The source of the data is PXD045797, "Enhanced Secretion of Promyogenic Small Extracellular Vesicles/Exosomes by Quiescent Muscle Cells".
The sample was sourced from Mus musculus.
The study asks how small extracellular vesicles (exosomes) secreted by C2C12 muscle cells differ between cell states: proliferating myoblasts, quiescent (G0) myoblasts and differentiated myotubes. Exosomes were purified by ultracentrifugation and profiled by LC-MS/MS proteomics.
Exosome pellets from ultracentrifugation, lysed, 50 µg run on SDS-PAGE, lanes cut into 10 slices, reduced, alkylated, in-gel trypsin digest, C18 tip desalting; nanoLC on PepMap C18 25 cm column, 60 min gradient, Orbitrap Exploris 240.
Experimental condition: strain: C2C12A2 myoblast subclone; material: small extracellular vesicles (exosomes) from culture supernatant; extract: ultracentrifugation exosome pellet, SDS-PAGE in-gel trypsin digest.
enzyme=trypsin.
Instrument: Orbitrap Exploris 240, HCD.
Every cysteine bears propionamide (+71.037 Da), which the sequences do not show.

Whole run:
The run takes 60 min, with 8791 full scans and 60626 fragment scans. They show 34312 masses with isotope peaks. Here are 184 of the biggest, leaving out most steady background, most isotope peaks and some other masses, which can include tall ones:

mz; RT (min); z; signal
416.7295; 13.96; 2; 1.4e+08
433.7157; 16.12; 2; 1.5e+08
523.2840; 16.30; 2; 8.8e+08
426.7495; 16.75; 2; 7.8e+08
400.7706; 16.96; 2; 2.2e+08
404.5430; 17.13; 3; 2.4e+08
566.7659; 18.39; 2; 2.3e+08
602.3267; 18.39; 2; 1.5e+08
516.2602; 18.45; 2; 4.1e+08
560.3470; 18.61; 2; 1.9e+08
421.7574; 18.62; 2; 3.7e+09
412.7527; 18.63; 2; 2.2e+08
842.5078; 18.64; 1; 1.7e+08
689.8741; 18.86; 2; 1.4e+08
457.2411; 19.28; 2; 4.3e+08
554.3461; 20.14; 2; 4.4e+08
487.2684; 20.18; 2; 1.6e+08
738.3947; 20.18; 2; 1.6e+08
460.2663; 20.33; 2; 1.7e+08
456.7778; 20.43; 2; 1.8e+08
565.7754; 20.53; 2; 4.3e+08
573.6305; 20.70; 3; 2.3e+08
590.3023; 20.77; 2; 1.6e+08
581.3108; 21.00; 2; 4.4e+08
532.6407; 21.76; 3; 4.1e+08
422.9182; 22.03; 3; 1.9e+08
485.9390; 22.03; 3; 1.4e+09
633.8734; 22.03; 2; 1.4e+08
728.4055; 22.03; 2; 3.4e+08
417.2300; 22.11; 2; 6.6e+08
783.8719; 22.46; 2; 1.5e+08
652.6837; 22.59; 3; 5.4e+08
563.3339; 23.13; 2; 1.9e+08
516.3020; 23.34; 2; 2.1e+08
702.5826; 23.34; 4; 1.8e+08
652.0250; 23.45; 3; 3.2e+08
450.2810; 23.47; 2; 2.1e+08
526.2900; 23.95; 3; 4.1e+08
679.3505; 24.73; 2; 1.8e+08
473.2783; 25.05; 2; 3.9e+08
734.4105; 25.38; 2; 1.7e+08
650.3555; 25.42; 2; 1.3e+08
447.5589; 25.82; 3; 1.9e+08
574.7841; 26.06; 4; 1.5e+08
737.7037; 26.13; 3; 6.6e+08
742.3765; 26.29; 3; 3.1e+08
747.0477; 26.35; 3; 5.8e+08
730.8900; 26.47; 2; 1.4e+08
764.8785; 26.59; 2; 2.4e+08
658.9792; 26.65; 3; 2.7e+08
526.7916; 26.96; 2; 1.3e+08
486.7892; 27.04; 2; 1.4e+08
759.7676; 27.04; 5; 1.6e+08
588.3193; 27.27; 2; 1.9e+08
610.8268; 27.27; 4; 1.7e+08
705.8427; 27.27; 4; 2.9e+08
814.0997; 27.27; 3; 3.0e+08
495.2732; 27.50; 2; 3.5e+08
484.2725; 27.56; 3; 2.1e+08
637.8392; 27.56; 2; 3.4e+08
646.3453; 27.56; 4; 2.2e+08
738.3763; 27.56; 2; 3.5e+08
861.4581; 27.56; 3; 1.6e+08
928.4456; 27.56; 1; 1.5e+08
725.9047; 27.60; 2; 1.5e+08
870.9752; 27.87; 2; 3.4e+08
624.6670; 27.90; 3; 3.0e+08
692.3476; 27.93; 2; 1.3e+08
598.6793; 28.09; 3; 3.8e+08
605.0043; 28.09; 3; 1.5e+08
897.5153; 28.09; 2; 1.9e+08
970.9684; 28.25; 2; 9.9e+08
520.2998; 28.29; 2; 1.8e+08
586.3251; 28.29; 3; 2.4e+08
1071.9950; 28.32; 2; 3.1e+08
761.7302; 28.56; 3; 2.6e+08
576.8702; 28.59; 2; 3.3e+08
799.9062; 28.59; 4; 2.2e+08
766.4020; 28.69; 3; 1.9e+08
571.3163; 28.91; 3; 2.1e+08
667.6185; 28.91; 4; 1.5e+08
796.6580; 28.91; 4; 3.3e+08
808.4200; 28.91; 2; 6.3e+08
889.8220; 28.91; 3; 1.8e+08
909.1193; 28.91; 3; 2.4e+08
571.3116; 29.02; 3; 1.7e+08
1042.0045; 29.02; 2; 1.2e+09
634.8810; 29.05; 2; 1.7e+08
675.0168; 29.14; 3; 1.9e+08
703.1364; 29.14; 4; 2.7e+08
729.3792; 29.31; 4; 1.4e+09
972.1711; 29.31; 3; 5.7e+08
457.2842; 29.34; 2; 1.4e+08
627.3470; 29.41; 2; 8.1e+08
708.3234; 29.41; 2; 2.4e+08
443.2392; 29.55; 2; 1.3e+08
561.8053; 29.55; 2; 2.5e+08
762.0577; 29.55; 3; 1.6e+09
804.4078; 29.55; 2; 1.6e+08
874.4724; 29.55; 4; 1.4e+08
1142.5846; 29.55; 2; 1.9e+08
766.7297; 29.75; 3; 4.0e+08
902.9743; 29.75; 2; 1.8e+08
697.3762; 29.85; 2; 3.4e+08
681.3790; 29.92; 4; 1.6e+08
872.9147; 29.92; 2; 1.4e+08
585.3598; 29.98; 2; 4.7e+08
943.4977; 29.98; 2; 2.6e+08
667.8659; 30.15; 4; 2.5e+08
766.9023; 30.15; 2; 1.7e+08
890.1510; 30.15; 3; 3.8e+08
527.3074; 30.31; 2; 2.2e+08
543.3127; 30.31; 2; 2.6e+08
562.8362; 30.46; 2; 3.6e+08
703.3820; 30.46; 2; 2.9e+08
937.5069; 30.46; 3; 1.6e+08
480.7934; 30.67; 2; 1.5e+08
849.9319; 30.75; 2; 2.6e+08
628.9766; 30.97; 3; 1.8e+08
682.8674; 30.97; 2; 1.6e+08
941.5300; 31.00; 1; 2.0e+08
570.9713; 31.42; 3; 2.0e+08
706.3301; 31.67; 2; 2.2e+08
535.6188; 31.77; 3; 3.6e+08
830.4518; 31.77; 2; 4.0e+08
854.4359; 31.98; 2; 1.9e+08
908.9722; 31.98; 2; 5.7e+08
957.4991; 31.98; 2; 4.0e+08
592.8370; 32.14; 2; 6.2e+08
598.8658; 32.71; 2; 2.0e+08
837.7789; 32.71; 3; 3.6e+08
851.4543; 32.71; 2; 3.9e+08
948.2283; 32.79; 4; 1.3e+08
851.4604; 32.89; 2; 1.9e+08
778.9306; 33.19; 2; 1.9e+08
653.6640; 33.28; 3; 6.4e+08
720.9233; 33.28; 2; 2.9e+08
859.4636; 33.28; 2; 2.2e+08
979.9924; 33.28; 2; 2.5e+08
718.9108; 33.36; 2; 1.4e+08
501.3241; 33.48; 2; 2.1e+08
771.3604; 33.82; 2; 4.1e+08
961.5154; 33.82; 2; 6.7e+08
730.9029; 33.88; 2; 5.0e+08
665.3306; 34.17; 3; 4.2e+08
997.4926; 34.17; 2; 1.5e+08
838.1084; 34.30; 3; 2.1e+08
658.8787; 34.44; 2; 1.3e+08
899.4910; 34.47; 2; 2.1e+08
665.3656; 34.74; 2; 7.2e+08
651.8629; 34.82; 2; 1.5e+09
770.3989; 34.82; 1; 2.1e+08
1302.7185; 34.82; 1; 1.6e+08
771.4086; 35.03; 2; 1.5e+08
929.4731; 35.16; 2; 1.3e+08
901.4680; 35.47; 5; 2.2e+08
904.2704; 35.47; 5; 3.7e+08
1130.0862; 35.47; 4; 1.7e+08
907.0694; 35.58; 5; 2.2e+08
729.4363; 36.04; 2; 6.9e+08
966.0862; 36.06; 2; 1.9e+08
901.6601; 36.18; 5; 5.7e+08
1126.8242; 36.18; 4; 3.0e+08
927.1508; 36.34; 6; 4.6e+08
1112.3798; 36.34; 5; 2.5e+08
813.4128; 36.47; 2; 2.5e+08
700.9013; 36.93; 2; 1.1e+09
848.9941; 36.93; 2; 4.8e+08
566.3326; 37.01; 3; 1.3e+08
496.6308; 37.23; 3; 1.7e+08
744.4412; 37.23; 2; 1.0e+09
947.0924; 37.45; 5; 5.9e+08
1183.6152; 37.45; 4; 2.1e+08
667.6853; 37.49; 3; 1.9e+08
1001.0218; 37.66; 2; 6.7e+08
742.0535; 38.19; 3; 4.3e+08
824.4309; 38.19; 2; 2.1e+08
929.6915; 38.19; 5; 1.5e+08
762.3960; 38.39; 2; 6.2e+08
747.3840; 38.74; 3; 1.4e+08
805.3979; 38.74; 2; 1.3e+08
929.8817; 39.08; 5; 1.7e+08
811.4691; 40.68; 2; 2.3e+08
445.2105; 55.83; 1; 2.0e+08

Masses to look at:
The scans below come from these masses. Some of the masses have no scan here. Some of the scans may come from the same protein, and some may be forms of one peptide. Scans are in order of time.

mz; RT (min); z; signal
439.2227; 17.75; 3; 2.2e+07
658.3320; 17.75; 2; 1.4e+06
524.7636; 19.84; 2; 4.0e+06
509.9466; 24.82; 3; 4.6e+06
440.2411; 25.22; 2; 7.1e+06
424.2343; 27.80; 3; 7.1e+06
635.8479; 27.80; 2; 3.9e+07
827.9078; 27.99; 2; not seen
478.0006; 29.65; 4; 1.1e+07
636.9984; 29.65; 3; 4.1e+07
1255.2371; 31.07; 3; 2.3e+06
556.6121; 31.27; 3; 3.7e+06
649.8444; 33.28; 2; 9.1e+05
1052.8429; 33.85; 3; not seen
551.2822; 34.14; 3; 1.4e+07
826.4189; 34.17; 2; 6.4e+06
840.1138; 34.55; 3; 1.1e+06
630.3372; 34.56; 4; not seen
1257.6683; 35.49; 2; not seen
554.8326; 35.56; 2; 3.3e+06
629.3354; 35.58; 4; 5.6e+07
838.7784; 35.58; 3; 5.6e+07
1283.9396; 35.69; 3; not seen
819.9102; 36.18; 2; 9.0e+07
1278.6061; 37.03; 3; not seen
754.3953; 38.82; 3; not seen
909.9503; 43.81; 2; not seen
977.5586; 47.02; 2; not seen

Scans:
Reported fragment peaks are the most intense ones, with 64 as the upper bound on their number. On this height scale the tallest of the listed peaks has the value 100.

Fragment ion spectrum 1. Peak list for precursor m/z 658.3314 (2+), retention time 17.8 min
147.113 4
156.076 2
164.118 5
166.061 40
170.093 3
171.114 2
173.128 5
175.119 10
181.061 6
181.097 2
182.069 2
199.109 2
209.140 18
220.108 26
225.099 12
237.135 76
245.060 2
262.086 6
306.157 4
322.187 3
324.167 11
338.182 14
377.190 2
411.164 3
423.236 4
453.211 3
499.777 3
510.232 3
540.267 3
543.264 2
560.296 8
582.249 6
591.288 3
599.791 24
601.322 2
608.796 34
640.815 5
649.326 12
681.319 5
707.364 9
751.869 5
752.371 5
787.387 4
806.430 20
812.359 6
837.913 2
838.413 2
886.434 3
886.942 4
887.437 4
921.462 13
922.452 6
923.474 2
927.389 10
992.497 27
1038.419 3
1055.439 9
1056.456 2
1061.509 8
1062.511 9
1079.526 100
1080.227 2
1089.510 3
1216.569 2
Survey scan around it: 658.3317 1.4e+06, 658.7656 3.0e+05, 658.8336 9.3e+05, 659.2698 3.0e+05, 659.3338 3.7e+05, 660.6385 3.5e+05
Peak labels: y1 = 175.119 | a2 = 209.140 | int. HS = 225.099 | b2 = 237.135 | b3-H2O = 306.157 | y2 = 322.187 | b3 = 324.167 | b4-H2O = 377.190 | int. HSAD = 411.164 | y3 = 423.236 | b5 = 510.232 | y9++ = 540.267 | y4-NH3 = 543.264 | y4 = 560.296 | b6-H2O = 591.288 | y10-H2O++ = 599.791 | y10++ = 608.796 | parent-H2O++ = 649.326 | y5 = 707.364 | y6 = 806.430 | y7 = 921.462 | y8 = 992.497 | y9-H2O = 1061.509 | y9-H2O iso1 = 1062.511 | y9 = 1079.526
Peptide: VHSADVFHTFR (confidence 99%)
Source protein: Prostacyclin synthase (Ptgis, O35074)
Likely interfering peptide: NM(+15.99)QDMVEDYR (2+), giving b2 = 262.086 | y2 = 338.182 | y3 = 453.211 | y4 = 582.249 | y5 = 681.319 | y6 = 812.359 | y7 = 927.389

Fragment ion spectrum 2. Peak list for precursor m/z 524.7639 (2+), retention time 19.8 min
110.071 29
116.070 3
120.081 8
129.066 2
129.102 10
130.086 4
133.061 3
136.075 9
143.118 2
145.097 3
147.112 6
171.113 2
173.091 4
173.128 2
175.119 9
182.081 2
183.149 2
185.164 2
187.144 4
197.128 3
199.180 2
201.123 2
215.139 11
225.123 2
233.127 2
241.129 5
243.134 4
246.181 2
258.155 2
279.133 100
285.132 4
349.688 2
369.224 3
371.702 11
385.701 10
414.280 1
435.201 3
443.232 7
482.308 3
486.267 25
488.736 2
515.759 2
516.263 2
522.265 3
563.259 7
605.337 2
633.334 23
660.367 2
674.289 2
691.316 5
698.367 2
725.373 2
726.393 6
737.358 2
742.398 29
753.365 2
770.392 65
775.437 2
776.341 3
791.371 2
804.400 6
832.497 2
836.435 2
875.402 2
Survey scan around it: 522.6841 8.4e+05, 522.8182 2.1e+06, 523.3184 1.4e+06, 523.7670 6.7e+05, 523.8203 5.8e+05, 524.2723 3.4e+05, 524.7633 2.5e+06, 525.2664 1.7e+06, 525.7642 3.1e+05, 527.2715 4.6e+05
Peak labels: imm H = 110.071 | imm F = 120.081 | imm Y = 136.075 | y1 = 182.081 | b2-NH3 = 241.129 | b2 = 258.155 | y2 = 279.133 | int. FH = 285.132 | b6++ = 385.701 | b4 = 486.267 | parent-H2O++ = 515.759 | parent-H2O++ iso1 = 516.263 | y4 = 563.259 | a5 = 605.337 | b5 = 633.334 | a6 = 742.398 | b6-NH3 = 753.365 | b6 = 770.392 | y6 = 791.371
Peptide: TRLDFHPY (confidence 95%)
Source protein: Prostacyclin synthase (Ptgis, O35074)

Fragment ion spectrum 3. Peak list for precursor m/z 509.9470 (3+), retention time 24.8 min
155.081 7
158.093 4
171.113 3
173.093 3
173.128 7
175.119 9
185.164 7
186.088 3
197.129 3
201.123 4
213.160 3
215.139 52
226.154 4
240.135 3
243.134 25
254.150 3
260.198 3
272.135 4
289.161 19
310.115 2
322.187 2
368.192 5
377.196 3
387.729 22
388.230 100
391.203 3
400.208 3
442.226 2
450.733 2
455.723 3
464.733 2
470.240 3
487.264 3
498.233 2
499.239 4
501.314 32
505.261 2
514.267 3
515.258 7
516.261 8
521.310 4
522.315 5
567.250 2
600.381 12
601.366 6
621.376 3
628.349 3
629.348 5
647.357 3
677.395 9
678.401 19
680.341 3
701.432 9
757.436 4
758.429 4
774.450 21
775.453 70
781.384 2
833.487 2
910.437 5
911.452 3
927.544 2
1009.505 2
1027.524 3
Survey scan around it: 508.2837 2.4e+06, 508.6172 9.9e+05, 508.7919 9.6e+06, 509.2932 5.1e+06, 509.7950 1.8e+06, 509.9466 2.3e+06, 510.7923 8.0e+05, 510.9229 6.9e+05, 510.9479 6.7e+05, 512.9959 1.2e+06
Peak labels: y1-NH3 = 158.093 | y1 = 175.119 | b2-H2O = 240.135 | y3-NH3 = 272.135 | y3 = 289.161 | int. HGD = 310.115 | b3-H2O = 377.196 | y4 = 388.230 | b8-H2O++ = 455.723 | b8++ = 464.733 | y5 = 501.314 | b9-H2O++ = 505.261 | b9++ = 514.267 | b5 = 567.250 | y6 = 600.381 | b6 = 680.341 | y7 = 701.432 | b8-H2O = 910.437 | b9-H2O = 1009.505 | b9 = 1027.524
Peptide: EKHGDIFTVLVGGR (confidence 99%)
Source protein: Prostacyclin synthase (Ptgis, O35074)

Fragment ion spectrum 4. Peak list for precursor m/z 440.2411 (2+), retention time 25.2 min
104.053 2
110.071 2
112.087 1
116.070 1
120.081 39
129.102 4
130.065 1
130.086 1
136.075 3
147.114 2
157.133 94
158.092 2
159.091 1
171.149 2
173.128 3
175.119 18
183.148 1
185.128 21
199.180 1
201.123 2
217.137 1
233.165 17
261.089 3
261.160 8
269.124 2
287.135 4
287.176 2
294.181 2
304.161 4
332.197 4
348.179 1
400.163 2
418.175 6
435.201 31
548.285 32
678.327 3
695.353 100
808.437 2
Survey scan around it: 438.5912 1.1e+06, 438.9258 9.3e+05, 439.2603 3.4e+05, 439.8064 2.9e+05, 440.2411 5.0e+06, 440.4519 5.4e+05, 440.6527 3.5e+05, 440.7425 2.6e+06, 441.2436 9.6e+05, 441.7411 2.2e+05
Peak labels: imm M = 104.053 | imm R-NH3 = 112.087 | imm F = 120.081 | a2 = 157.133 | y1-NH3 = 158.092 | y1 = 175.119 | b2 = 185.128 | int. IF-CO = 233.165 | int. ME = 261.089 | int. IF = 261.160 | y2-NH3 = 287.135 | y2 = 304.161 | b3 = 332.197 | y5++ = 348.179 | y3-NH3 = 418.175 | y3 = 435.201 | y4 = 548.285 | y5-NH3 = 678.327 | y5 = 695.353 | y6 = 808.437
Peptide: AIFLMER (confidence 99%)
Source protein: Prostacyclin synthase (Ptgis, O35074)

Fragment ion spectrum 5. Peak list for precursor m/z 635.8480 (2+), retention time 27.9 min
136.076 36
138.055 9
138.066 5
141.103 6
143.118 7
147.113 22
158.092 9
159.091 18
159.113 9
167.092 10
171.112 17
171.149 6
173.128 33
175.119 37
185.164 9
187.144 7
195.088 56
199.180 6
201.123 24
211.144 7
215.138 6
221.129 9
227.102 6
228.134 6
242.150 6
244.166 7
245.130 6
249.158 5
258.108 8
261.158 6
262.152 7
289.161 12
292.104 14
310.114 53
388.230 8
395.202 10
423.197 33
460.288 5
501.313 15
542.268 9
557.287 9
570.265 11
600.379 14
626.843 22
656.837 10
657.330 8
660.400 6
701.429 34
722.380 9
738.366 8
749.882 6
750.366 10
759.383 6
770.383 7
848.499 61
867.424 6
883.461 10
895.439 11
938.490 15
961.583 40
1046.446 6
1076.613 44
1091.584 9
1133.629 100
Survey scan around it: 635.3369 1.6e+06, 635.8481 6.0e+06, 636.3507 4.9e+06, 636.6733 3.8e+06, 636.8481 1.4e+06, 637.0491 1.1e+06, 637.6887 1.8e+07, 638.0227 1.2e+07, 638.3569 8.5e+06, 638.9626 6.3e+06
Against scan 3, the neutral mass is about 257.14 Da lighter. The peaks in common include that scan's y1, y3, y4, y5, y6 and y7. Moved by the same mass: scan 3's b5 to 310.114 (b3 here), b6 to 423.197 (b4 here), b9 to 770.383 (b7 here).
Peak labels: y1-NH3 = 158.092 | a2 = 167.092 | int. TV-CO = 173.128 | y1 = 175.119 | b2 = 195.088 | int. TV = 201.123 | int. IF = 261.158 | y3 = 289.161 | b3-H2O = 292.104 | b3 = 310.114 | y4 = 388.230 | a4 = 395.202 | b4 = 423.197 | y5 = 501.313 | a5 = 542.268 | b5 = 570.265 | y6 = 600.379 | parent-H2O++ = 626.843 | y7 = 701.429 | b7 = 770.383 | y8 = 848.499 | b8 = 883.461 | y9 = 961.583 | y10 = 1076.613 | y11 = 1133.629
Peptide: HGDIFTVLVGGR (confidence 99%)
Source protein: Prostacyclin synthase (Ptgis, O35074)

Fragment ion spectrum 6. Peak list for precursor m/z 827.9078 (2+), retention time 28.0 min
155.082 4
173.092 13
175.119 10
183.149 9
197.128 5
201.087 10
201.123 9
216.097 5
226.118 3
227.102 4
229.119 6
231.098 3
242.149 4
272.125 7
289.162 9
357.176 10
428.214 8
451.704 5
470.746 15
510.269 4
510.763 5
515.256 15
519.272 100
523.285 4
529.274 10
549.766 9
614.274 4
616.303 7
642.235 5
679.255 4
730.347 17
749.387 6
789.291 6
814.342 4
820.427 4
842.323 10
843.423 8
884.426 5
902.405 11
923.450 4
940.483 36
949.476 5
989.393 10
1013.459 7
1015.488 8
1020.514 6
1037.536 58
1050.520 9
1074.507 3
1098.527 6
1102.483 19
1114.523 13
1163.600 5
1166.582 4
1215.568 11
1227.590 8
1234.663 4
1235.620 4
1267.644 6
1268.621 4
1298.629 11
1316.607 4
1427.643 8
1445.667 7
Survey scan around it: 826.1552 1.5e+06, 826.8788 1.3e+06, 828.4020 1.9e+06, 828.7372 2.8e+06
Peak labels: y1 = 175.119 | a2 = 201.123 | b2 = 229.119 | b3 = 357.176 | b4 = 428.214 | b5-H2O = 523.285 | y6-CH4SO = 749.387 | y7-CH4SO = 820.427 | y7 = 884.426 | y8-CH4SO = 949.476 | y8 = 1013.459 | y9-CH4SO = 1050.520 | y9 = 1114.523 | y10-CH4SO = 1163.600 | y10 = 1227.590 | y11 = 1298.629
Peptide: DLQALTEAM(+15.99)YTNLR (confidence 90%)
Source protein: Prostacyclin synthase (Ptgis, O35074)

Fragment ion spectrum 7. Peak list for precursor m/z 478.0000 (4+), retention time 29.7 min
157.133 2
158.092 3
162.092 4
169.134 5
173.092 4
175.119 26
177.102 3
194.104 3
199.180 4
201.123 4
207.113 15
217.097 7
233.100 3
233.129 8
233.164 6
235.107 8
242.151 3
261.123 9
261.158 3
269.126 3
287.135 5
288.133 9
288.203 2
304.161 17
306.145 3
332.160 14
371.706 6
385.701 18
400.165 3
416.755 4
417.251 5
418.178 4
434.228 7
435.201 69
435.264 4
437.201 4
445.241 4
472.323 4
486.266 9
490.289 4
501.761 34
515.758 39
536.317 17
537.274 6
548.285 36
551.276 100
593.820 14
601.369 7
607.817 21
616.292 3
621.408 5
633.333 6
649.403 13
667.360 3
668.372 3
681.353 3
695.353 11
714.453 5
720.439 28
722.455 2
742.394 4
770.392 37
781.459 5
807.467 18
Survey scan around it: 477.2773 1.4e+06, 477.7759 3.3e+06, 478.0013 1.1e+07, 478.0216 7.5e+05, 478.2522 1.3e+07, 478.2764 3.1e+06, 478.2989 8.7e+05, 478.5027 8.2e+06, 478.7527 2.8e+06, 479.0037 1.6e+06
Against scan 2, this peptide measures about 860.46 Da heavier. The peaks in common include scan 2's b4, b5, b6 and b6++.
Peak labels: y1-NH3 = 158.092 | y1 = 175.119 | int. YA-CO = 207.113 | int. PY-CO = 233.129 | int. IF-CO = 233.164 | int. YA = 235.107 | int. PY = 261.123 | int. IF = 261.158 | y2-NH3 = 287.135 | y2 = 304.161 | int. PYA = 332.160 | b6++ = 385.701 | y3-NH3 = 418.178 | b7++ = 434.228 | y3 = 435.201 | int. PYAI = 445.241 | b4 = 486.266 | b8++ = 515.758 | y4 = 548.285 | b9++ = 551.276 | b10++ = 607.817 | b5 = 633.333 | b11++ = 681.353 | y5 = 695.353 | a6 = 742.394 | b6 = 770.392
Peptide: TRLDFHPYAIFLMER (confidence 99%)
Source protein: Prostacyclin synthase (Ptgis, O35074)

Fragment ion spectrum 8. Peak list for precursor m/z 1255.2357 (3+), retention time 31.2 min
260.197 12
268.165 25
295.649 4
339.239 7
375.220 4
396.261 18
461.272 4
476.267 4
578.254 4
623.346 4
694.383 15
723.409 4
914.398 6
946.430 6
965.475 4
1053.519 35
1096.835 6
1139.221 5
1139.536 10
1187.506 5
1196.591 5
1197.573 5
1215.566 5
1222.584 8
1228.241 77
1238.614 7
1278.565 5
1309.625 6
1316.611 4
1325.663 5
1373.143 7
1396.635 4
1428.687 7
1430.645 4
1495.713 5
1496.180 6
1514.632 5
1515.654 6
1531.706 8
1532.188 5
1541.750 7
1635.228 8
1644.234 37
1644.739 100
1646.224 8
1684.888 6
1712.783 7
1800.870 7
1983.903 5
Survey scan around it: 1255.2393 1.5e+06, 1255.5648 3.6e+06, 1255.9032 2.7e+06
Peak labels: none made
Peptide: none found

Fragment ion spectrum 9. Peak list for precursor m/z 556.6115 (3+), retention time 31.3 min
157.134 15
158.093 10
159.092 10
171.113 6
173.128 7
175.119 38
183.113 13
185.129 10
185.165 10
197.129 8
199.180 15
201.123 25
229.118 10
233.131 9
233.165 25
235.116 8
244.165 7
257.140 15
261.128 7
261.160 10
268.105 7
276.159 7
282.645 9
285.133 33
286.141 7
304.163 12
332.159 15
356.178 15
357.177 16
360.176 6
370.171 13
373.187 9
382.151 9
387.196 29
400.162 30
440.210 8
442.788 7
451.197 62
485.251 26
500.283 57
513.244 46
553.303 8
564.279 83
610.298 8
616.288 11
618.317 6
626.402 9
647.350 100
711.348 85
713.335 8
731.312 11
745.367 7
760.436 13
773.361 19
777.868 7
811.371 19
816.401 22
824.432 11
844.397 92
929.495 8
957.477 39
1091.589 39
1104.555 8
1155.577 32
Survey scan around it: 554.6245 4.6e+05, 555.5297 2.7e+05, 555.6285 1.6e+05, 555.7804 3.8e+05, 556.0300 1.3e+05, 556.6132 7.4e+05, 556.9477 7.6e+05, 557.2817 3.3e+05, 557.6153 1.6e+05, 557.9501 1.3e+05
Peak labels: int. AI-CO = 157.134 | y1-NH3 = 158.093 | y1 = 175.119 | int. AI = 185.129 | a2 = 201.123 | b2 = 229.118 | int. LM(+15.99)-CO = 233.131 | int. IF-CO = 233.165 | int. FH-CO = 257.140 | int. LM(+15.99) = 261.128 | int. IF = 261.160 | y4++ = 282.645 | int. FH = 285.133 | y2 = 304.163 | int. PYA = 332.159 | y5++ = 356.178 | y3-CH4SO = 387.196 | int. DFH = 400.162 | y3 = 451.197 | a4 = 485.251 | y4-CH4SO = 500.283 | b4 = 513.244 | y4 = 564.279 | b5 = 610.298 | y5-CH4SO = 647.350 | y5 = 711.348 | a6 = 745.367 | y6-CH4SO = 760.436 | b6 = 773.361 | y12++ = 777.868 | a7 = 816.401 | y6 = 824.432 | b7 = 844.397 | b8 = 957.477 | y9-CH4SO = 1091.589 | b9 = 1104.555 | y9 = 1155.577
Peptide: LDFHPYAIFLM(+15.99)ER (confidence 99%)
Source protein: Prostacyclin synthase (Ptgis, O35074)

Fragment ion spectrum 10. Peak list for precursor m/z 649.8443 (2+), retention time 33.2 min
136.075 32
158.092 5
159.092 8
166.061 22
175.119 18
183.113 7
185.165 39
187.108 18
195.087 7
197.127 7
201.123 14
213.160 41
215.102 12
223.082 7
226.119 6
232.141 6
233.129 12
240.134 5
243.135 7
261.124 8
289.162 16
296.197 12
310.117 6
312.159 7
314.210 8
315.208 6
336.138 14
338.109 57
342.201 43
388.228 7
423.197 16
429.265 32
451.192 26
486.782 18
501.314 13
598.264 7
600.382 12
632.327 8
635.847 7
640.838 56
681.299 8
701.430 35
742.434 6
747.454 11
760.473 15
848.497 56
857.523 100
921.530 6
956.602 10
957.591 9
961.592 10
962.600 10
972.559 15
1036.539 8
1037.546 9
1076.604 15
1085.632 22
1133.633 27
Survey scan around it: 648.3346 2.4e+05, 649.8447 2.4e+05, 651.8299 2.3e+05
Against scan 5, the neutral mass is about 27.99 Da heavier. Shared peaks include scan 5's y4, y5, y6, y7, y8, y9, y10 and y11. Moved by the same mass: that scan's b2 to 223.082, b3 to 338.109, b4 to 451.192, b5 to 598.264.
Peak labels: y1-NH3 = 158.092 | b1 = 166.061 | y1 = 175.119 | int. TV-H2O = 183.113 | int. VL-CO = 185.165 | a2 = 195.087 | int. TV = 201.123 | int. VL = 213.160 | b2 = 223.082 | y2 = 232.141 | y3 = 289.162 | a3 = 310.117 | b3 = 338.109 | y4 = 388.228 | a4 = 423.197 | b4 = 451.192 | y5 = 501.314 | b5 = 598.264 | y6 = 600.382 | parent-H2O++ = 640.838 | b6-H2O = 681.299 | y7 = 701.430 | y8 = 848.497 | y9 = 961.592 | y9 iso1 = 962.600 | y10 = 1076.604 | y11 = 1133.633
Peptide: (+27.99)-HGDIFTVLVGGR (confidence 90%)
Source protein: Prostacyclin synthase (Ptgis, O35074)

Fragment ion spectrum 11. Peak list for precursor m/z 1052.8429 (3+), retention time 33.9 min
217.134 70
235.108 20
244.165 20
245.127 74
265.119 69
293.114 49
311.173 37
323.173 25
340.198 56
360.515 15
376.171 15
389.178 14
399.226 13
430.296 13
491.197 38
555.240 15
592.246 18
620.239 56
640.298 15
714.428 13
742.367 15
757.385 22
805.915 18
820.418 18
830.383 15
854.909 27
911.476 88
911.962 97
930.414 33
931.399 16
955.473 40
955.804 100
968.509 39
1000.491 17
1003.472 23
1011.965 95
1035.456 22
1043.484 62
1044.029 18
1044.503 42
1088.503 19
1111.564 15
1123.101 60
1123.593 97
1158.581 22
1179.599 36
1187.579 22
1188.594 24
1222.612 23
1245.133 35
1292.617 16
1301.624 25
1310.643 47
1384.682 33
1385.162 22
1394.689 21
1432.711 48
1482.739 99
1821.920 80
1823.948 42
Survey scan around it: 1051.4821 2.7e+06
Peak labels: a2 = 265.119 | b2 = 293.114 | int. PNV = 311.173 | int. PNK = 340.198 | int. PFM = 376.171 | int. PFMD = 491.197 | int. PFMDE = 620.239 | y13++ = 805.915 | y15++ = 911.476 | y24+++ = 955.473 | y24+++ iso1 = 955.804 | y19++ = 1123.101 | y19++ iso1 = 1123.593 | y10 = 1222.612 | y21++ = 1245.133 | y22-H2O++ = 1301.624 | y22++ = 1310.643 | y24++ = 1432.711 | y12 = 1482.739 | y15 = 1821.920
Peptide: YEPFMDEPNVIPNKPYTEEELVEFVK (confidence 90%)
Source protein: Calsequestrin-2 (Casq2, O09161)

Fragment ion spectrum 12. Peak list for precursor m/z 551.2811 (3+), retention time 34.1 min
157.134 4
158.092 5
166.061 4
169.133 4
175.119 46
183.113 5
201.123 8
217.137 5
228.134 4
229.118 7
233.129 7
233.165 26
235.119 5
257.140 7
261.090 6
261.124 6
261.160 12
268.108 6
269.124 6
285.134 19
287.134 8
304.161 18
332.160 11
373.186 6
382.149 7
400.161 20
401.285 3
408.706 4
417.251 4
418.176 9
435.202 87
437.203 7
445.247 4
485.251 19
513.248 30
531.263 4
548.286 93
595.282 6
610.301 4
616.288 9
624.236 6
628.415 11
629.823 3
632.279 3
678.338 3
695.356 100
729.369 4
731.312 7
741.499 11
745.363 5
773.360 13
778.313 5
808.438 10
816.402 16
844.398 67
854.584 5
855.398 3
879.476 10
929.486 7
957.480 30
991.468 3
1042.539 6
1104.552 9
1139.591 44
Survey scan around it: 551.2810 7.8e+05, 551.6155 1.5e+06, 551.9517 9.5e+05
Compared with scan 9, this peptide measures about 15.99 Da lighter. Recurring here: scan 9's b4, b5, b6, b7, b8, b9, y1 and y2. Shifted by that mass: that scan's y3 to 435.202, y4 to 548.286, y5 to 695.356, y6 to 808.438, y9 to 1139.591.
Peak labels: y1-NH3 = 158.092 | y1 = 175.119 | a2 = 201.123 | b2 = 229.118 | int. PY-CO = 233.129 | int. IF-CO = 233.165 | int. HP = 235.119 | int. FH-CO = 257.140 | int. ME = 261.090 | int. PY = 261.124 | int. IF = 261.160 | int. FH = 285.134 | y2-NH3 = 287.134 | y2 = 304.161 | int. PYA = 332.160 | int. DFH = 400.161 | y3-NH3 = 418.176 | y3 = 435.202 | int. PYAI = 445.247 | a4 = 485.251 | b4 = 513.248 | y4-NH3 = 531.263 | y4 = 548.286 | b5 = 610.301 | y10-H2O++ = 629.823 | y5 = 695.356 | a6 = 745.363 | b6 = 773.360 | y6 = 808.438 | a7 = 816.402 | b7 = 844.398 | y7 = 879.476 | a8 = 929.486 | b8 = 957.480 | y8 = 1042.539 | b9 = 1104.552 | y9 = 1139.591
Peptide: LDFHPYAIFLMER (confidence 99%)
Source protein: Prostacyclin synthase (Ptgis, O35074)
Likely interfering peptide: HDADGQATLLNLLLR (3+), giving y3 = 401.285 | b6 = 624.236 | y5 = 628.415 | y6 = 741.499 | y7 = 854.584

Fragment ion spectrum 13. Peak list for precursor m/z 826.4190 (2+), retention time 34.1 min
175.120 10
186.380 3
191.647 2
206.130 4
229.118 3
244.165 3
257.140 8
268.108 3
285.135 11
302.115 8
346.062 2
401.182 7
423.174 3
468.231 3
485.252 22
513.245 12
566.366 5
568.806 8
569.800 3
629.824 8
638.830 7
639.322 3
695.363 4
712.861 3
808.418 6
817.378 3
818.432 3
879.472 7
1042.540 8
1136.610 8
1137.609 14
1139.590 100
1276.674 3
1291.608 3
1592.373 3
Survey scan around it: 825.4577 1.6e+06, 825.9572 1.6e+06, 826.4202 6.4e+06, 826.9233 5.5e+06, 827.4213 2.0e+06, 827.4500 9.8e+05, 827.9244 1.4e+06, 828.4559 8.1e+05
Same neutral mass as scan 12, in a different charge state and at about the same time. Shared peaks include that scan's b2, b4, y1, y5, y7, y8 and y9.
Peak labels: y1 = 175.120 | b2 = 229.118 | int. FH-CO = 257.140 | int. FH = 285.135 | a4 = 485.252 | b4 = 513.245 | y10-H2O++ = 629.824 | y10++ = 638.830 | y5 = 695.363 | y7 = 879.472 | y8 = 1042.540 | y9 = 1139.590
Peptide: LDFHPYAIFLMER (confidence 99%)
Source protein: Prostacyclin synthase (Ptgis, O35074)

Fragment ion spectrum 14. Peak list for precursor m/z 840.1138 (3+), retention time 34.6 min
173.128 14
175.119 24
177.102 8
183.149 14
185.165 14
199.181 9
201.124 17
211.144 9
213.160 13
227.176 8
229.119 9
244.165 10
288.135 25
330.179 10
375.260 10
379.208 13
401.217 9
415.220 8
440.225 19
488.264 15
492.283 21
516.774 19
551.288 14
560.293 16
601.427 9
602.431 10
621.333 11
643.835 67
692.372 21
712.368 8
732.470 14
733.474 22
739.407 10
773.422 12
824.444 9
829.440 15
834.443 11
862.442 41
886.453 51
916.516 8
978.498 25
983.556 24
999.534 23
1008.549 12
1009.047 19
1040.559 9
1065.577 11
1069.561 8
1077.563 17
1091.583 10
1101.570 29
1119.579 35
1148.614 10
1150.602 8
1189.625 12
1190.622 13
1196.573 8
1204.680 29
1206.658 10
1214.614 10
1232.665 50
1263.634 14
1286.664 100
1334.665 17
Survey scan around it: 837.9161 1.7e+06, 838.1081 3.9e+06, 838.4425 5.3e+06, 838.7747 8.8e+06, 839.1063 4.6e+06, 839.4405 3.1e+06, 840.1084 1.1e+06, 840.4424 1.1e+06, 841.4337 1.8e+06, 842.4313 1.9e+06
Peak labels: int. SI-CO = 173.128 | y1 = 175.119 | int. PL-CO = 183.149 | int. SI = 201.124 | int. PL = 211.144 | int. LD = 229.119 | int. PW(+3.99) = 288.135 | y3 = 379.208 | int. IPW(+3.99) = 401.217 | y7++ = 415.220 | b4 = 440.225 | b9++ = 488.264 | b10++ = 516.774 | b11-H2O++ = 551.288 | b11++ = 560.293 | y5 = 621.333 | y11++ = 643.835 | y6 = 692.372 | parent-NH3+++ = 834.443 | b8 = 862.442 | y8 = 886.453 | y9 = 999.534 | a11 = 1091.583 | b11-H2O = 1101.570 | b11 = 1119.579 | b12 = 1232.665 | y11 = 1286.664
Peptide: RPGEPPLDLGSIPW(+3.99)LGHALEFGR (confidence 90%)
Source protein: Prostacyclin synthase (Ptgis, O35074)

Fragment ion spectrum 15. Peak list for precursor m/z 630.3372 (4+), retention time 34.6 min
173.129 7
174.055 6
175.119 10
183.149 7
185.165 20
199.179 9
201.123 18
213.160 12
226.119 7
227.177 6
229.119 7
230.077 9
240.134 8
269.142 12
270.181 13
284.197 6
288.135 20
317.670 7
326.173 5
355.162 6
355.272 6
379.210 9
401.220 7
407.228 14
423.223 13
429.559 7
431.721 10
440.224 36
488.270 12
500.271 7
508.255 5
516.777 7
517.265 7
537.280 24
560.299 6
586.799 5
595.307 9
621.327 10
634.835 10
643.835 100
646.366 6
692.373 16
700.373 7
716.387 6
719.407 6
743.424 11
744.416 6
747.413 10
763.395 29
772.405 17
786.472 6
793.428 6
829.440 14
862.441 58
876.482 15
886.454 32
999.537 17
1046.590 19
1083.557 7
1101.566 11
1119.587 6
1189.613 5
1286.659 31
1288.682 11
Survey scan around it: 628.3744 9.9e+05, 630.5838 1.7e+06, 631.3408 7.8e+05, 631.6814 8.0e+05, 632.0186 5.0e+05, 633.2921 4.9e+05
Same neutral mass as scan 14, at another charge and at about the same time. Recurring here: that scan's y1, y3, y5, y6, y8, y9, y11 and y11++.
Peak labels: int. SI-CO = 173.129 | y1 = 175.119 | int. SI = 201.123 | int. LD = 229.119 | b5++ = 269.142 | int. PW(+3.99) = 288.135 | b6++ = 317.670 | int. PLD = 326.173 | y3 = 379.210 | int. IPW(+3.99) = 401.220 | int. PPLD = 423.223 | y11+++ = 429.559 | b8++ = 431.721 | b4 = 440.224 | b9++ = 488.270 | y9++ = 500.271 | y4 = 508.255 | b10++ = 516.777 | b5 = 537.280 | b11++ = 560.299 | y10-NH3++ = 586.799 | y10++ = 595.307 | y5 = 621.327 | y11-H2O++ = 634.835 | y11++ = 643.835 | y6 = 692.373 | y12++ = 700.373 | b7 = 747.413 | y14-H2O++ = 763.395 | y14++ = 772.405 | y7 = 829.440 | b8 = 862.441 | y8 = 886.454 | y9 = 999.537 | b11-H2O = 1101.566 | b11 = 1119.587 | y10 = 1189.613 | y11 = 1286.659
Peptide: RPGEPPLDLGSIPW(+3.99)LGHALEFGR (confidence 90%)
Source protein: Prostacyclin synthase (Ptgis, O35074)

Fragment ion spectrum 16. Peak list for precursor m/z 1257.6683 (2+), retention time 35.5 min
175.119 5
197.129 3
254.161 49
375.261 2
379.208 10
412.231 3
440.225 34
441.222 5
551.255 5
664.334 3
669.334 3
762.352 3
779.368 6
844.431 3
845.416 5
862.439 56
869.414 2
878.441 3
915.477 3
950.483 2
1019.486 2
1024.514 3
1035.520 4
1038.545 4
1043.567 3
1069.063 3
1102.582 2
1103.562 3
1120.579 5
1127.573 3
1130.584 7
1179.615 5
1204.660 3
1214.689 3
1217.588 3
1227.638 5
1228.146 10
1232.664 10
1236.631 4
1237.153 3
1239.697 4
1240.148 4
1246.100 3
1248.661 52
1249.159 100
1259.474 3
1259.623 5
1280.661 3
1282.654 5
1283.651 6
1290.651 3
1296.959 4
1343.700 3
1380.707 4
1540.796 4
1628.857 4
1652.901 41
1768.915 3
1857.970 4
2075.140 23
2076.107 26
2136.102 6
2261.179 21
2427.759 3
Relative to scan 14, this peptide measures about 4.00 Da lighter. The peaks in common include that scan's b4, b8, b12, y1 and y3. Moved by the same mass: scan 14's y11 to 1282.654.
Peak labels: y1 = 175.119 | b2 = 254.161 | y3 = 379.208 | a4 = 412.231 | b4 = 440.225 | b8-H2O = 844.431 | b8-NH3 = 845.416 | b8 = 862.439 | y8-NH3 = 869.414 | y20++ = 1102.582 | y22++ = 1179.615 | a12 = 1204.660 | b12 = 1232.664 | parent-H2O++ = 1248.661 | parent-NH3++ = 1249.159 | y11 = 1282.654 | y11 iso1 = 1283.651 | b15 = 1628.857 | y15 = 1652.901 | y19 = 2075.140 | b20 = 2136.102 | y21 = 2261.179
Peptide: RPGEPPLDLGSIPWLGHALEFGR (confidence 90%)
Source protein: Prostacyclin synthase (Ptgis, O35074)

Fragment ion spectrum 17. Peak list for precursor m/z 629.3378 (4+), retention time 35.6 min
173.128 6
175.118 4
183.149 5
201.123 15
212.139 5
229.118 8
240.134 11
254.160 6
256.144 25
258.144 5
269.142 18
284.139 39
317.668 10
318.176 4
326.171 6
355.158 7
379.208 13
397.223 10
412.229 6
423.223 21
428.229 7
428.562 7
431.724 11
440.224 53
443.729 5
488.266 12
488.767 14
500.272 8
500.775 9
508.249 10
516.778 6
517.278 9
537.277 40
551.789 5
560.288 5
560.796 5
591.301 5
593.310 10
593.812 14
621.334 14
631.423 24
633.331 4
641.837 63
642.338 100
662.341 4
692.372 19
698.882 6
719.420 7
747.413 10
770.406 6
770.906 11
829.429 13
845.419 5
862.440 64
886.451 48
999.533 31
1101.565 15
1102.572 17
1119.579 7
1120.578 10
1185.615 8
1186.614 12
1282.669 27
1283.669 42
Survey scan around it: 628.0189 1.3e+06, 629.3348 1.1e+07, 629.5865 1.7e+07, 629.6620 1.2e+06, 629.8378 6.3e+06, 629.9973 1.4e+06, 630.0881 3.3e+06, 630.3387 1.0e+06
The same neutral mass as scan 16, at another charge and at about the same time. The peaks in common include scan 16's b2, b4, b8, y1, y3, y11 and y20++.
Peak labels: int. SI-CO = 173.128 | y1 = 175.118 | int. SI = 201.123 | int. LD = 229.118 | int. LGS-H2O = 240.134 | b2 = 254.160 | int. PW-CO = 256.144 | int. LGS = 258.144 | b5++ = 269.142 | int. PW = 284.139 | b6++ = 317.668 | int. PLD = 326.171 | y3 = 379.208 | int. IPW = 397.223 | a4 = 412.229 | int. PPLD = 423.223 | y11+++ = 428.229 | y11+++ iso1 = 428.562 | b8++ = 431.724 | b4 = 440.224 | y8++ = 443.729 | b9++ = 488.266 | b9++ iso1 = 488.767 | y9++ = 500.272 | y9++ iso1 = 500.775 | y4 = 508.249 | b10++ = 516.778 | b5 = 537.277 | y20++++ = 551.789 | b11++ = 560.288 | int. PWLGH = 591.301 | y10++ = 593.310 | y10++ iso1 = 593.812 | y5 = 621.334 | y11++ = 641.837 | int. PWLGHA = 662.341 | y6 = 692.372 | a7 = 719.420 | b7 = 747.413 | y14++ = 770.406 | y7 = 829.429 | b8-NH3 = 845.419 | b8 = 862.440 | y8 = 886.451 | y9 = 999.533 | b11-H2O = 1101.565 | y20++ = 1102.572 | b11 = 1119.579 | b11 iso1 = 1120.578 | y10 = 1185.615 | y11 = 1282.669 | y11 iso1 = 1283.669
Peptide: RPGEPPLDLGSIPWLGHALEFGR (confidence 99%)
Source protein: Prostacyclin synthase (Ptgis, O35074)

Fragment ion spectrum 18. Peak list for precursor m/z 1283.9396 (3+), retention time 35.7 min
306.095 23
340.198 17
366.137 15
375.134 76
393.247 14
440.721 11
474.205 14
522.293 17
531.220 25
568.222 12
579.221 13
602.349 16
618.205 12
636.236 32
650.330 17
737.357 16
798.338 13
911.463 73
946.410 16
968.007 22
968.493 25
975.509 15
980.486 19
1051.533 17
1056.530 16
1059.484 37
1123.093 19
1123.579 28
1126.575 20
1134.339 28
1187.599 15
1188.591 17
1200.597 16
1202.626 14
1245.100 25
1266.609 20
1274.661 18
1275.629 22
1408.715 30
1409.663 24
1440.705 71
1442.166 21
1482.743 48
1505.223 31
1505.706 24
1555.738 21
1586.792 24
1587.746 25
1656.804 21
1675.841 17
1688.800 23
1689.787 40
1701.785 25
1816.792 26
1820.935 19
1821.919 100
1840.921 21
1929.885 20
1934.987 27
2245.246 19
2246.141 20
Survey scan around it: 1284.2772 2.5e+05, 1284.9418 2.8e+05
Compared with scan 11, the neutral mass is about 693.29 Da heavier. The peaks in common include scan 11's y12, y15, y15++ and y19++.
Peak labels: int. PNK = 340.198 | b3 = 375.134 | y3 = 393.247 | b4 = 474.205 | y4 = 522.293 | b5 = 531.220 | int. PFM(+15.99)DE = 636.236 | y15++ = 911.463 | y16++ = 968.007 | y8-NH3 = 975.509 | y19++ = 1123.093 | y20++ = 1187.599 | y24++ = 1440.705 | y12 = 1482.743 | y25++ = 1505.223 | y28-CH4SO++ = 1656.804 | y28++ = 1688.800 | y15 = 1821.919 | y16 = 1934.987
Peptide: MNEVGFYEPFM(+15.99)DEPNVIPNKPYTEEELVEFVK (confidence 90%)
Source protein: Calsequestrin-2 (Casq2, O09161)

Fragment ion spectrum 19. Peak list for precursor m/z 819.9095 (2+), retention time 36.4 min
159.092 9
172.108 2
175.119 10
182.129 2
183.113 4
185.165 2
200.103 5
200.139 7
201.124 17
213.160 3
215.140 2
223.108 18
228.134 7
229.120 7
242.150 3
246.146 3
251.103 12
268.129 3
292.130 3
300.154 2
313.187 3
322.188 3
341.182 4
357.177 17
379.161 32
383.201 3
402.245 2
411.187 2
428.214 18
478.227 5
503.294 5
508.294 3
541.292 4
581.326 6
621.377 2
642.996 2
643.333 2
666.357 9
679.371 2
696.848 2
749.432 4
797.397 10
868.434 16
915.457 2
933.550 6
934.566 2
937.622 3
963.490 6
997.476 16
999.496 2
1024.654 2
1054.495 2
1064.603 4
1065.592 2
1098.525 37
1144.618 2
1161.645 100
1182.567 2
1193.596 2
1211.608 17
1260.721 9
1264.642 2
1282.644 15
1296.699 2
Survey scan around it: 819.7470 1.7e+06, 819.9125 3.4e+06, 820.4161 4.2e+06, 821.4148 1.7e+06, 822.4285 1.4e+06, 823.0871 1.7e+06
Against scan 6, the neutral mass is about 16.00 Da lighter. The peaks in common include that scan's b2, b3, b4 and y1. Shifted by that mass: scan 6's y7 to 868.434, y8 to 997.476, y9 to 1098.525, y10 to 1211.608, y11 to 1282.644.
Peak labels: int. QA-CO = 172.108 | y1 = 175.119 | int. QA = 200.103 | int. NL-CO = 200.139 | a2 = 201.124 | int. LT = 215.140 | int. NL = 228.134 | b2 = 229.120 | int. LQ = 242.150 | int. LQA = 313.187 | b3 = 357.177 | y3 = 402.245 | b4-NH3 = 411.187 | b4 = 428.214 | y4 = 503.294 | b5 = 541.292 | y5 = 666.357 | y12-H2O++ = 696.848 | y6 = 797.397 | y7 = 868.434 | y8 = 997.476 | y9 = 1098.525 | y10-H2O = 1193.596 | y10 = 1211.608 | y11-H2O = 1264.642 | y11 = 1282.644
Peptide: DLQALTEAMYTNLR (confidence 99%)
Source protein: Prostacyclin synthase (Ptgis, O35074)
Likely interfering peptide: SYQVPMLAQLSVFR (2+), giving b2 = 251.103 | y2 = 322.188 | b3 = 379.161 | b4 = 478.227 | y6 = 749.432 | y8 = 933.550 | y10 = 1161.645 | y11 = 1260.721

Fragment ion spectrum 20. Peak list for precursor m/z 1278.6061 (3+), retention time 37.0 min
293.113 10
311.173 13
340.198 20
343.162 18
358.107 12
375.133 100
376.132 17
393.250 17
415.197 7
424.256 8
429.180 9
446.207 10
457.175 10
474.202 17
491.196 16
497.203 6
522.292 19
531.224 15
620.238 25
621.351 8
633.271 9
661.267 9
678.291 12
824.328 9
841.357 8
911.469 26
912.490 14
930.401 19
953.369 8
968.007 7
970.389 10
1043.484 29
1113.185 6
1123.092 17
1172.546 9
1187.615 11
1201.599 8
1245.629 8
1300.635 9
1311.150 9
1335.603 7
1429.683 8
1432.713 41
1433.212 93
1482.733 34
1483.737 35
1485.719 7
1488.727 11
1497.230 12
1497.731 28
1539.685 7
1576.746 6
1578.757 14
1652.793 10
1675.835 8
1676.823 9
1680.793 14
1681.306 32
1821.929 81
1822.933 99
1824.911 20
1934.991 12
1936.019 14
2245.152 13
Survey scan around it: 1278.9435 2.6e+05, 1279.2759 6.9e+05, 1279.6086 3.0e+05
Compared with scan 18, the neutral mass is about 16.00 Da lighter. Shared peaks include scan 18's y4, y12, y15, y15++, y16, y16++, y19++ and y20++. Moved by the same mass, divided by the ion's charge: that scan's y24++ to 1432.713, y25++ to 1497.230, y28++ to 1680.793.
Peak labels: int. YE = 293.113 | int. PNV = 311.173 | int. PNK = 340.198 | int. NEV = 343.162 | b3-NH3 = 358.107 | b3 = 375.133 | y3 = 393.250 | int. PNVI = 424.256 | a4 = 446.207 | b4-NH3 = 457.175 | b4 = 474.202 | int. PFMD = 491.196 | int. GFYE = 497.203 | y4 = 522.292 | b5 = 531.224 | int. PFMDE = 620.238 | b6-NH3 = 661.267 | b6 = 678.291 | b7-NH3 = 824.328 | b7 = 841.357 | y15++ = 911.469 | b8-NH3 = 953.369 | y16++ = 968.007 | b8 = 970.389 | y19++ = 1123.092 | y20++ = 1187.615 | y24++ = 1432.713 | y24++ iso1 = 1433.212 | y12 = 1482.733 | y12 iso1 = 1483.737 | y25-NH3++ = 1488.727 | y25++ = 1497.230 | y25++ iso1 = 1497.731 | y26++ = 1578.757 | y28++ = 1680.793 | y28++ iso1 = 1681.306 | y15 = 1821.929 | y15 iso1 = 1822.933 | y16 = 1934.991 | y19 = 2245.152
Peptide: MNEVGFYEPFMDEPNVIPNKPYTEEELVEFVK (confidence 90%)
Source protein: Calsequestrin-2 (Casq2, O09161)

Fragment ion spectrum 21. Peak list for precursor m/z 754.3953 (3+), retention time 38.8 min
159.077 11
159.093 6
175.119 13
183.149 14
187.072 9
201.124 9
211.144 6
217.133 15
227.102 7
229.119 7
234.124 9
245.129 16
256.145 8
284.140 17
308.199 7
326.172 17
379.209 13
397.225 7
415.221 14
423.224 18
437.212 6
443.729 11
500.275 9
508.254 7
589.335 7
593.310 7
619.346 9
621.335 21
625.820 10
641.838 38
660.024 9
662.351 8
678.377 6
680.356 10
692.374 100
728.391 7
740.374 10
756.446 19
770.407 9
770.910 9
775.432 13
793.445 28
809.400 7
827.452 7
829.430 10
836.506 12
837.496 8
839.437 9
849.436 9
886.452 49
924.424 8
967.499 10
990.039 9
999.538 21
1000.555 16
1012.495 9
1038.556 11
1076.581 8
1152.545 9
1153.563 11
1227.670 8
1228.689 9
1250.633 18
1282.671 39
Relative to scan 16, this peptide measures about 253.16 Da lighter. The peaks in common include that scan's y1, y3 and y11. Shifted by that mass: that scan's b4 to 187.072 (b2 here).
Peak labels: a2 = 159.077 | imm W = 159.093 | y1 = 175.119 | int. PL-CO = 183.149 | b2 = 187.072 | int. SI = 201.124 | int. PL = 211.144 | int. EP = 227.102 | int. LD = 229.119 | int. PW-CO = 256.145 | int. PW = 284.140 | int. PPL = 308.199 | int. PLD = 326.172 | y3 = 379.209 | int. IPW = 397.225 | y7++ = 415.221 | int. PPLD = 423.224 | y8++ = 443.729 | y9++ = 500.275 | y4 = 508.254 | y10++ = 593.310 | y5 = 621.335 | y11++ = 641.838 | y18+++ = 660.024 | y6 = 692.374 | y14++ = 770.407 | y14++ iso1 = 770.910 | y7 = 829.430 | y8 = 886.452 | y9 = 999.538 | y11 = 1282.671
Peptide: GEPPLDLGSIPWLGHALEFGR (confidence 99%)
Source protein: Prostacyclin synthase (Ptgis, O35074)

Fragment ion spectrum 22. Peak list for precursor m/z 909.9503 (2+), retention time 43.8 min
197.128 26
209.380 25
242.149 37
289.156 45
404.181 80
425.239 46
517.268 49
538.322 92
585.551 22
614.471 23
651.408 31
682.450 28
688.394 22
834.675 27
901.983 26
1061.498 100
Peak labels: int. LQ = 242.149 | b2 = 289.156 | b3 = 404.181 | b4 = 517.268 | y9 = 1061.498
Peptide: (+27.99)-IFDLQLPNFNPSEEK (confidence 40%)
Source protein: Prostacyclin synthase (Ptgis, O35074), if the peptide is right

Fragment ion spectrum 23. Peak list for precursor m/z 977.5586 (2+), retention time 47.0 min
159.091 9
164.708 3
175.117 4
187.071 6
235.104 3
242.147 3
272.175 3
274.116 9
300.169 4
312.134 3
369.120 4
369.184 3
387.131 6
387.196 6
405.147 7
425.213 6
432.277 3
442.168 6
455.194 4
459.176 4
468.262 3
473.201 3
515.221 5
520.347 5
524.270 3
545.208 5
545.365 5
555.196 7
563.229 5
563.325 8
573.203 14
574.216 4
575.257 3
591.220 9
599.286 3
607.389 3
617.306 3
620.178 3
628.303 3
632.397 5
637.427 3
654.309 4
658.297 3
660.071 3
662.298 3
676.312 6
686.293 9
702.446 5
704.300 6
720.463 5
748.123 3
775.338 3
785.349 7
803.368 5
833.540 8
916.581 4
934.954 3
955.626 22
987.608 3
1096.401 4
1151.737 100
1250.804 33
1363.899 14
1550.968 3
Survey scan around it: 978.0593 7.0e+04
Peak labels: imm W = 159.091 | b2 = 187.071 | int. WI-CO = 272.175 | int. SW = 274.116 | int. WI = 300.169 | b4-H2O = 387.131 | b4 = 405.147 | y4 = 432.277 | int. PVPLL = 520.347 | y5 = 545.365 | a5 = 563.229 | b5-H2O = 573.203 | b5 = 591.220 | y6 = 632.397 | int. PLLSLL = 637.427 | a6 = 676.312 | b6-H2O = 686.293 | b6 = 704.300 | b7-H2O = 785.349 | b7 = 803.368 | y9 = 955.626 | y11 = 1151.737 | y12 = 1250.804 | y13 = 1363.899
Peptide: EGMSWIVPVPLLSLLTAK (confidence 99%)
Source protein: HECT-type E3 ubiquitin transferase (Herc1, E9PZP8)

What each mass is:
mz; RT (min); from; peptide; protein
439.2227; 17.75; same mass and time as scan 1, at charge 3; VHSADVFHTFR; Ptgis
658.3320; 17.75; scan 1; VHSADVFHTFR; Ptgis
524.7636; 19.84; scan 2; TRLDFHPY; Ptgis
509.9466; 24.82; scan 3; EKHGDIFTVLVGGR; Ptgis
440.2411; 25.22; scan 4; AIFLMER; Ptgis
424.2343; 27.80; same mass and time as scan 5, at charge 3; HGDIFTVLVGGR; Ptgis
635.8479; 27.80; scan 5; HGDIFTVLVGGR; Ptgis
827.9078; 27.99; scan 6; DLQALTEAM(+15.99)YTNLR; Ptgis
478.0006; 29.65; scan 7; TRLDFHPYAIFLMER; Ptgis
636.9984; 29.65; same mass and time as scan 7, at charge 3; TRLDFHPYAIFLMER; Ptgis
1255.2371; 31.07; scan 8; not assigned; -
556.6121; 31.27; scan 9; LDFHPYAIFLM(+15.99)ER; Ptgis
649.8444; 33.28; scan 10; (+27.99)-HGDIFTVLVGGR; Ptgis
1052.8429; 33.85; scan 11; YEPFMDEPNVIPNKPYTEEELVEFVK; Casq2
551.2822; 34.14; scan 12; LDFHPYAIFLMER; Ptgis
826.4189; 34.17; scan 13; LDFHPYAIFLMER; Ptgis
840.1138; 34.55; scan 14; RPGEPPLDLGSIPW(+3.99)LGHALEFGR; Ptgis
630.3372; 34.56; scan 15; RPGEPPLDLGSIPW(+3.99)LGHALEFGR; Ptgis
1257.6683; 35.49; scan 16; RPGEPPLDLGSIPWLGHALEFGR; Ptgis
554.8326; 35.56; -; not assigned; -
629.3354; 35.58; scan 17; RPGEPPLDLGSIPWLGHALEFGR; Ptgis
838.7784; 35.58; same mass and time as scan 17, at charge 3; RPGEPPLDLGSIPWLGHALEFGR; Ptgis
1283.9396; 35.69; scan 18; MNEVGFYEPFM(+15.99)DEPNVIPNKPYTEEELVEFVK; Casq2
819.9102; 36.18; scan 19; DLQALTEAMYTNLR; Ptgis
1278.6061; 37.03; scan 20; MNEVGFYEPFMDEPNVIPNKPYTEEELVEFVK; Casq2
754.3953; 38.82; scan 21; GEPPLDLGSIPWLGHALEFGR; Ptgis
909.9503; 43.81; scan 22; (+27.99)-IFDLQLPNFNPSEEK (only a guess); Ptgis, if the peptide is right
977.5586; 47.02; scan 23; EGMSWIVPVPLLSLLTAK; Herc1

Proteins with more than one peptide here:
- Scans 1, 2, 3, 4, 5, 6, 7, 9, 10, 12, 13, 14, 15, 16, 17, 19 and 21: 10 peptides of Prostacyclin synthase (Ptgis, O35074). These scans cover residues 27-49, 60-73, 93-107, 133-146 and 199-209 of its 501 residues. Scan 22 may belong here too.
- Scans 11, 18 and 20: 2 peptides of Calsequestrin-2 (Casq2, O09161). These scans cover residues 211-242 of its 415 residues.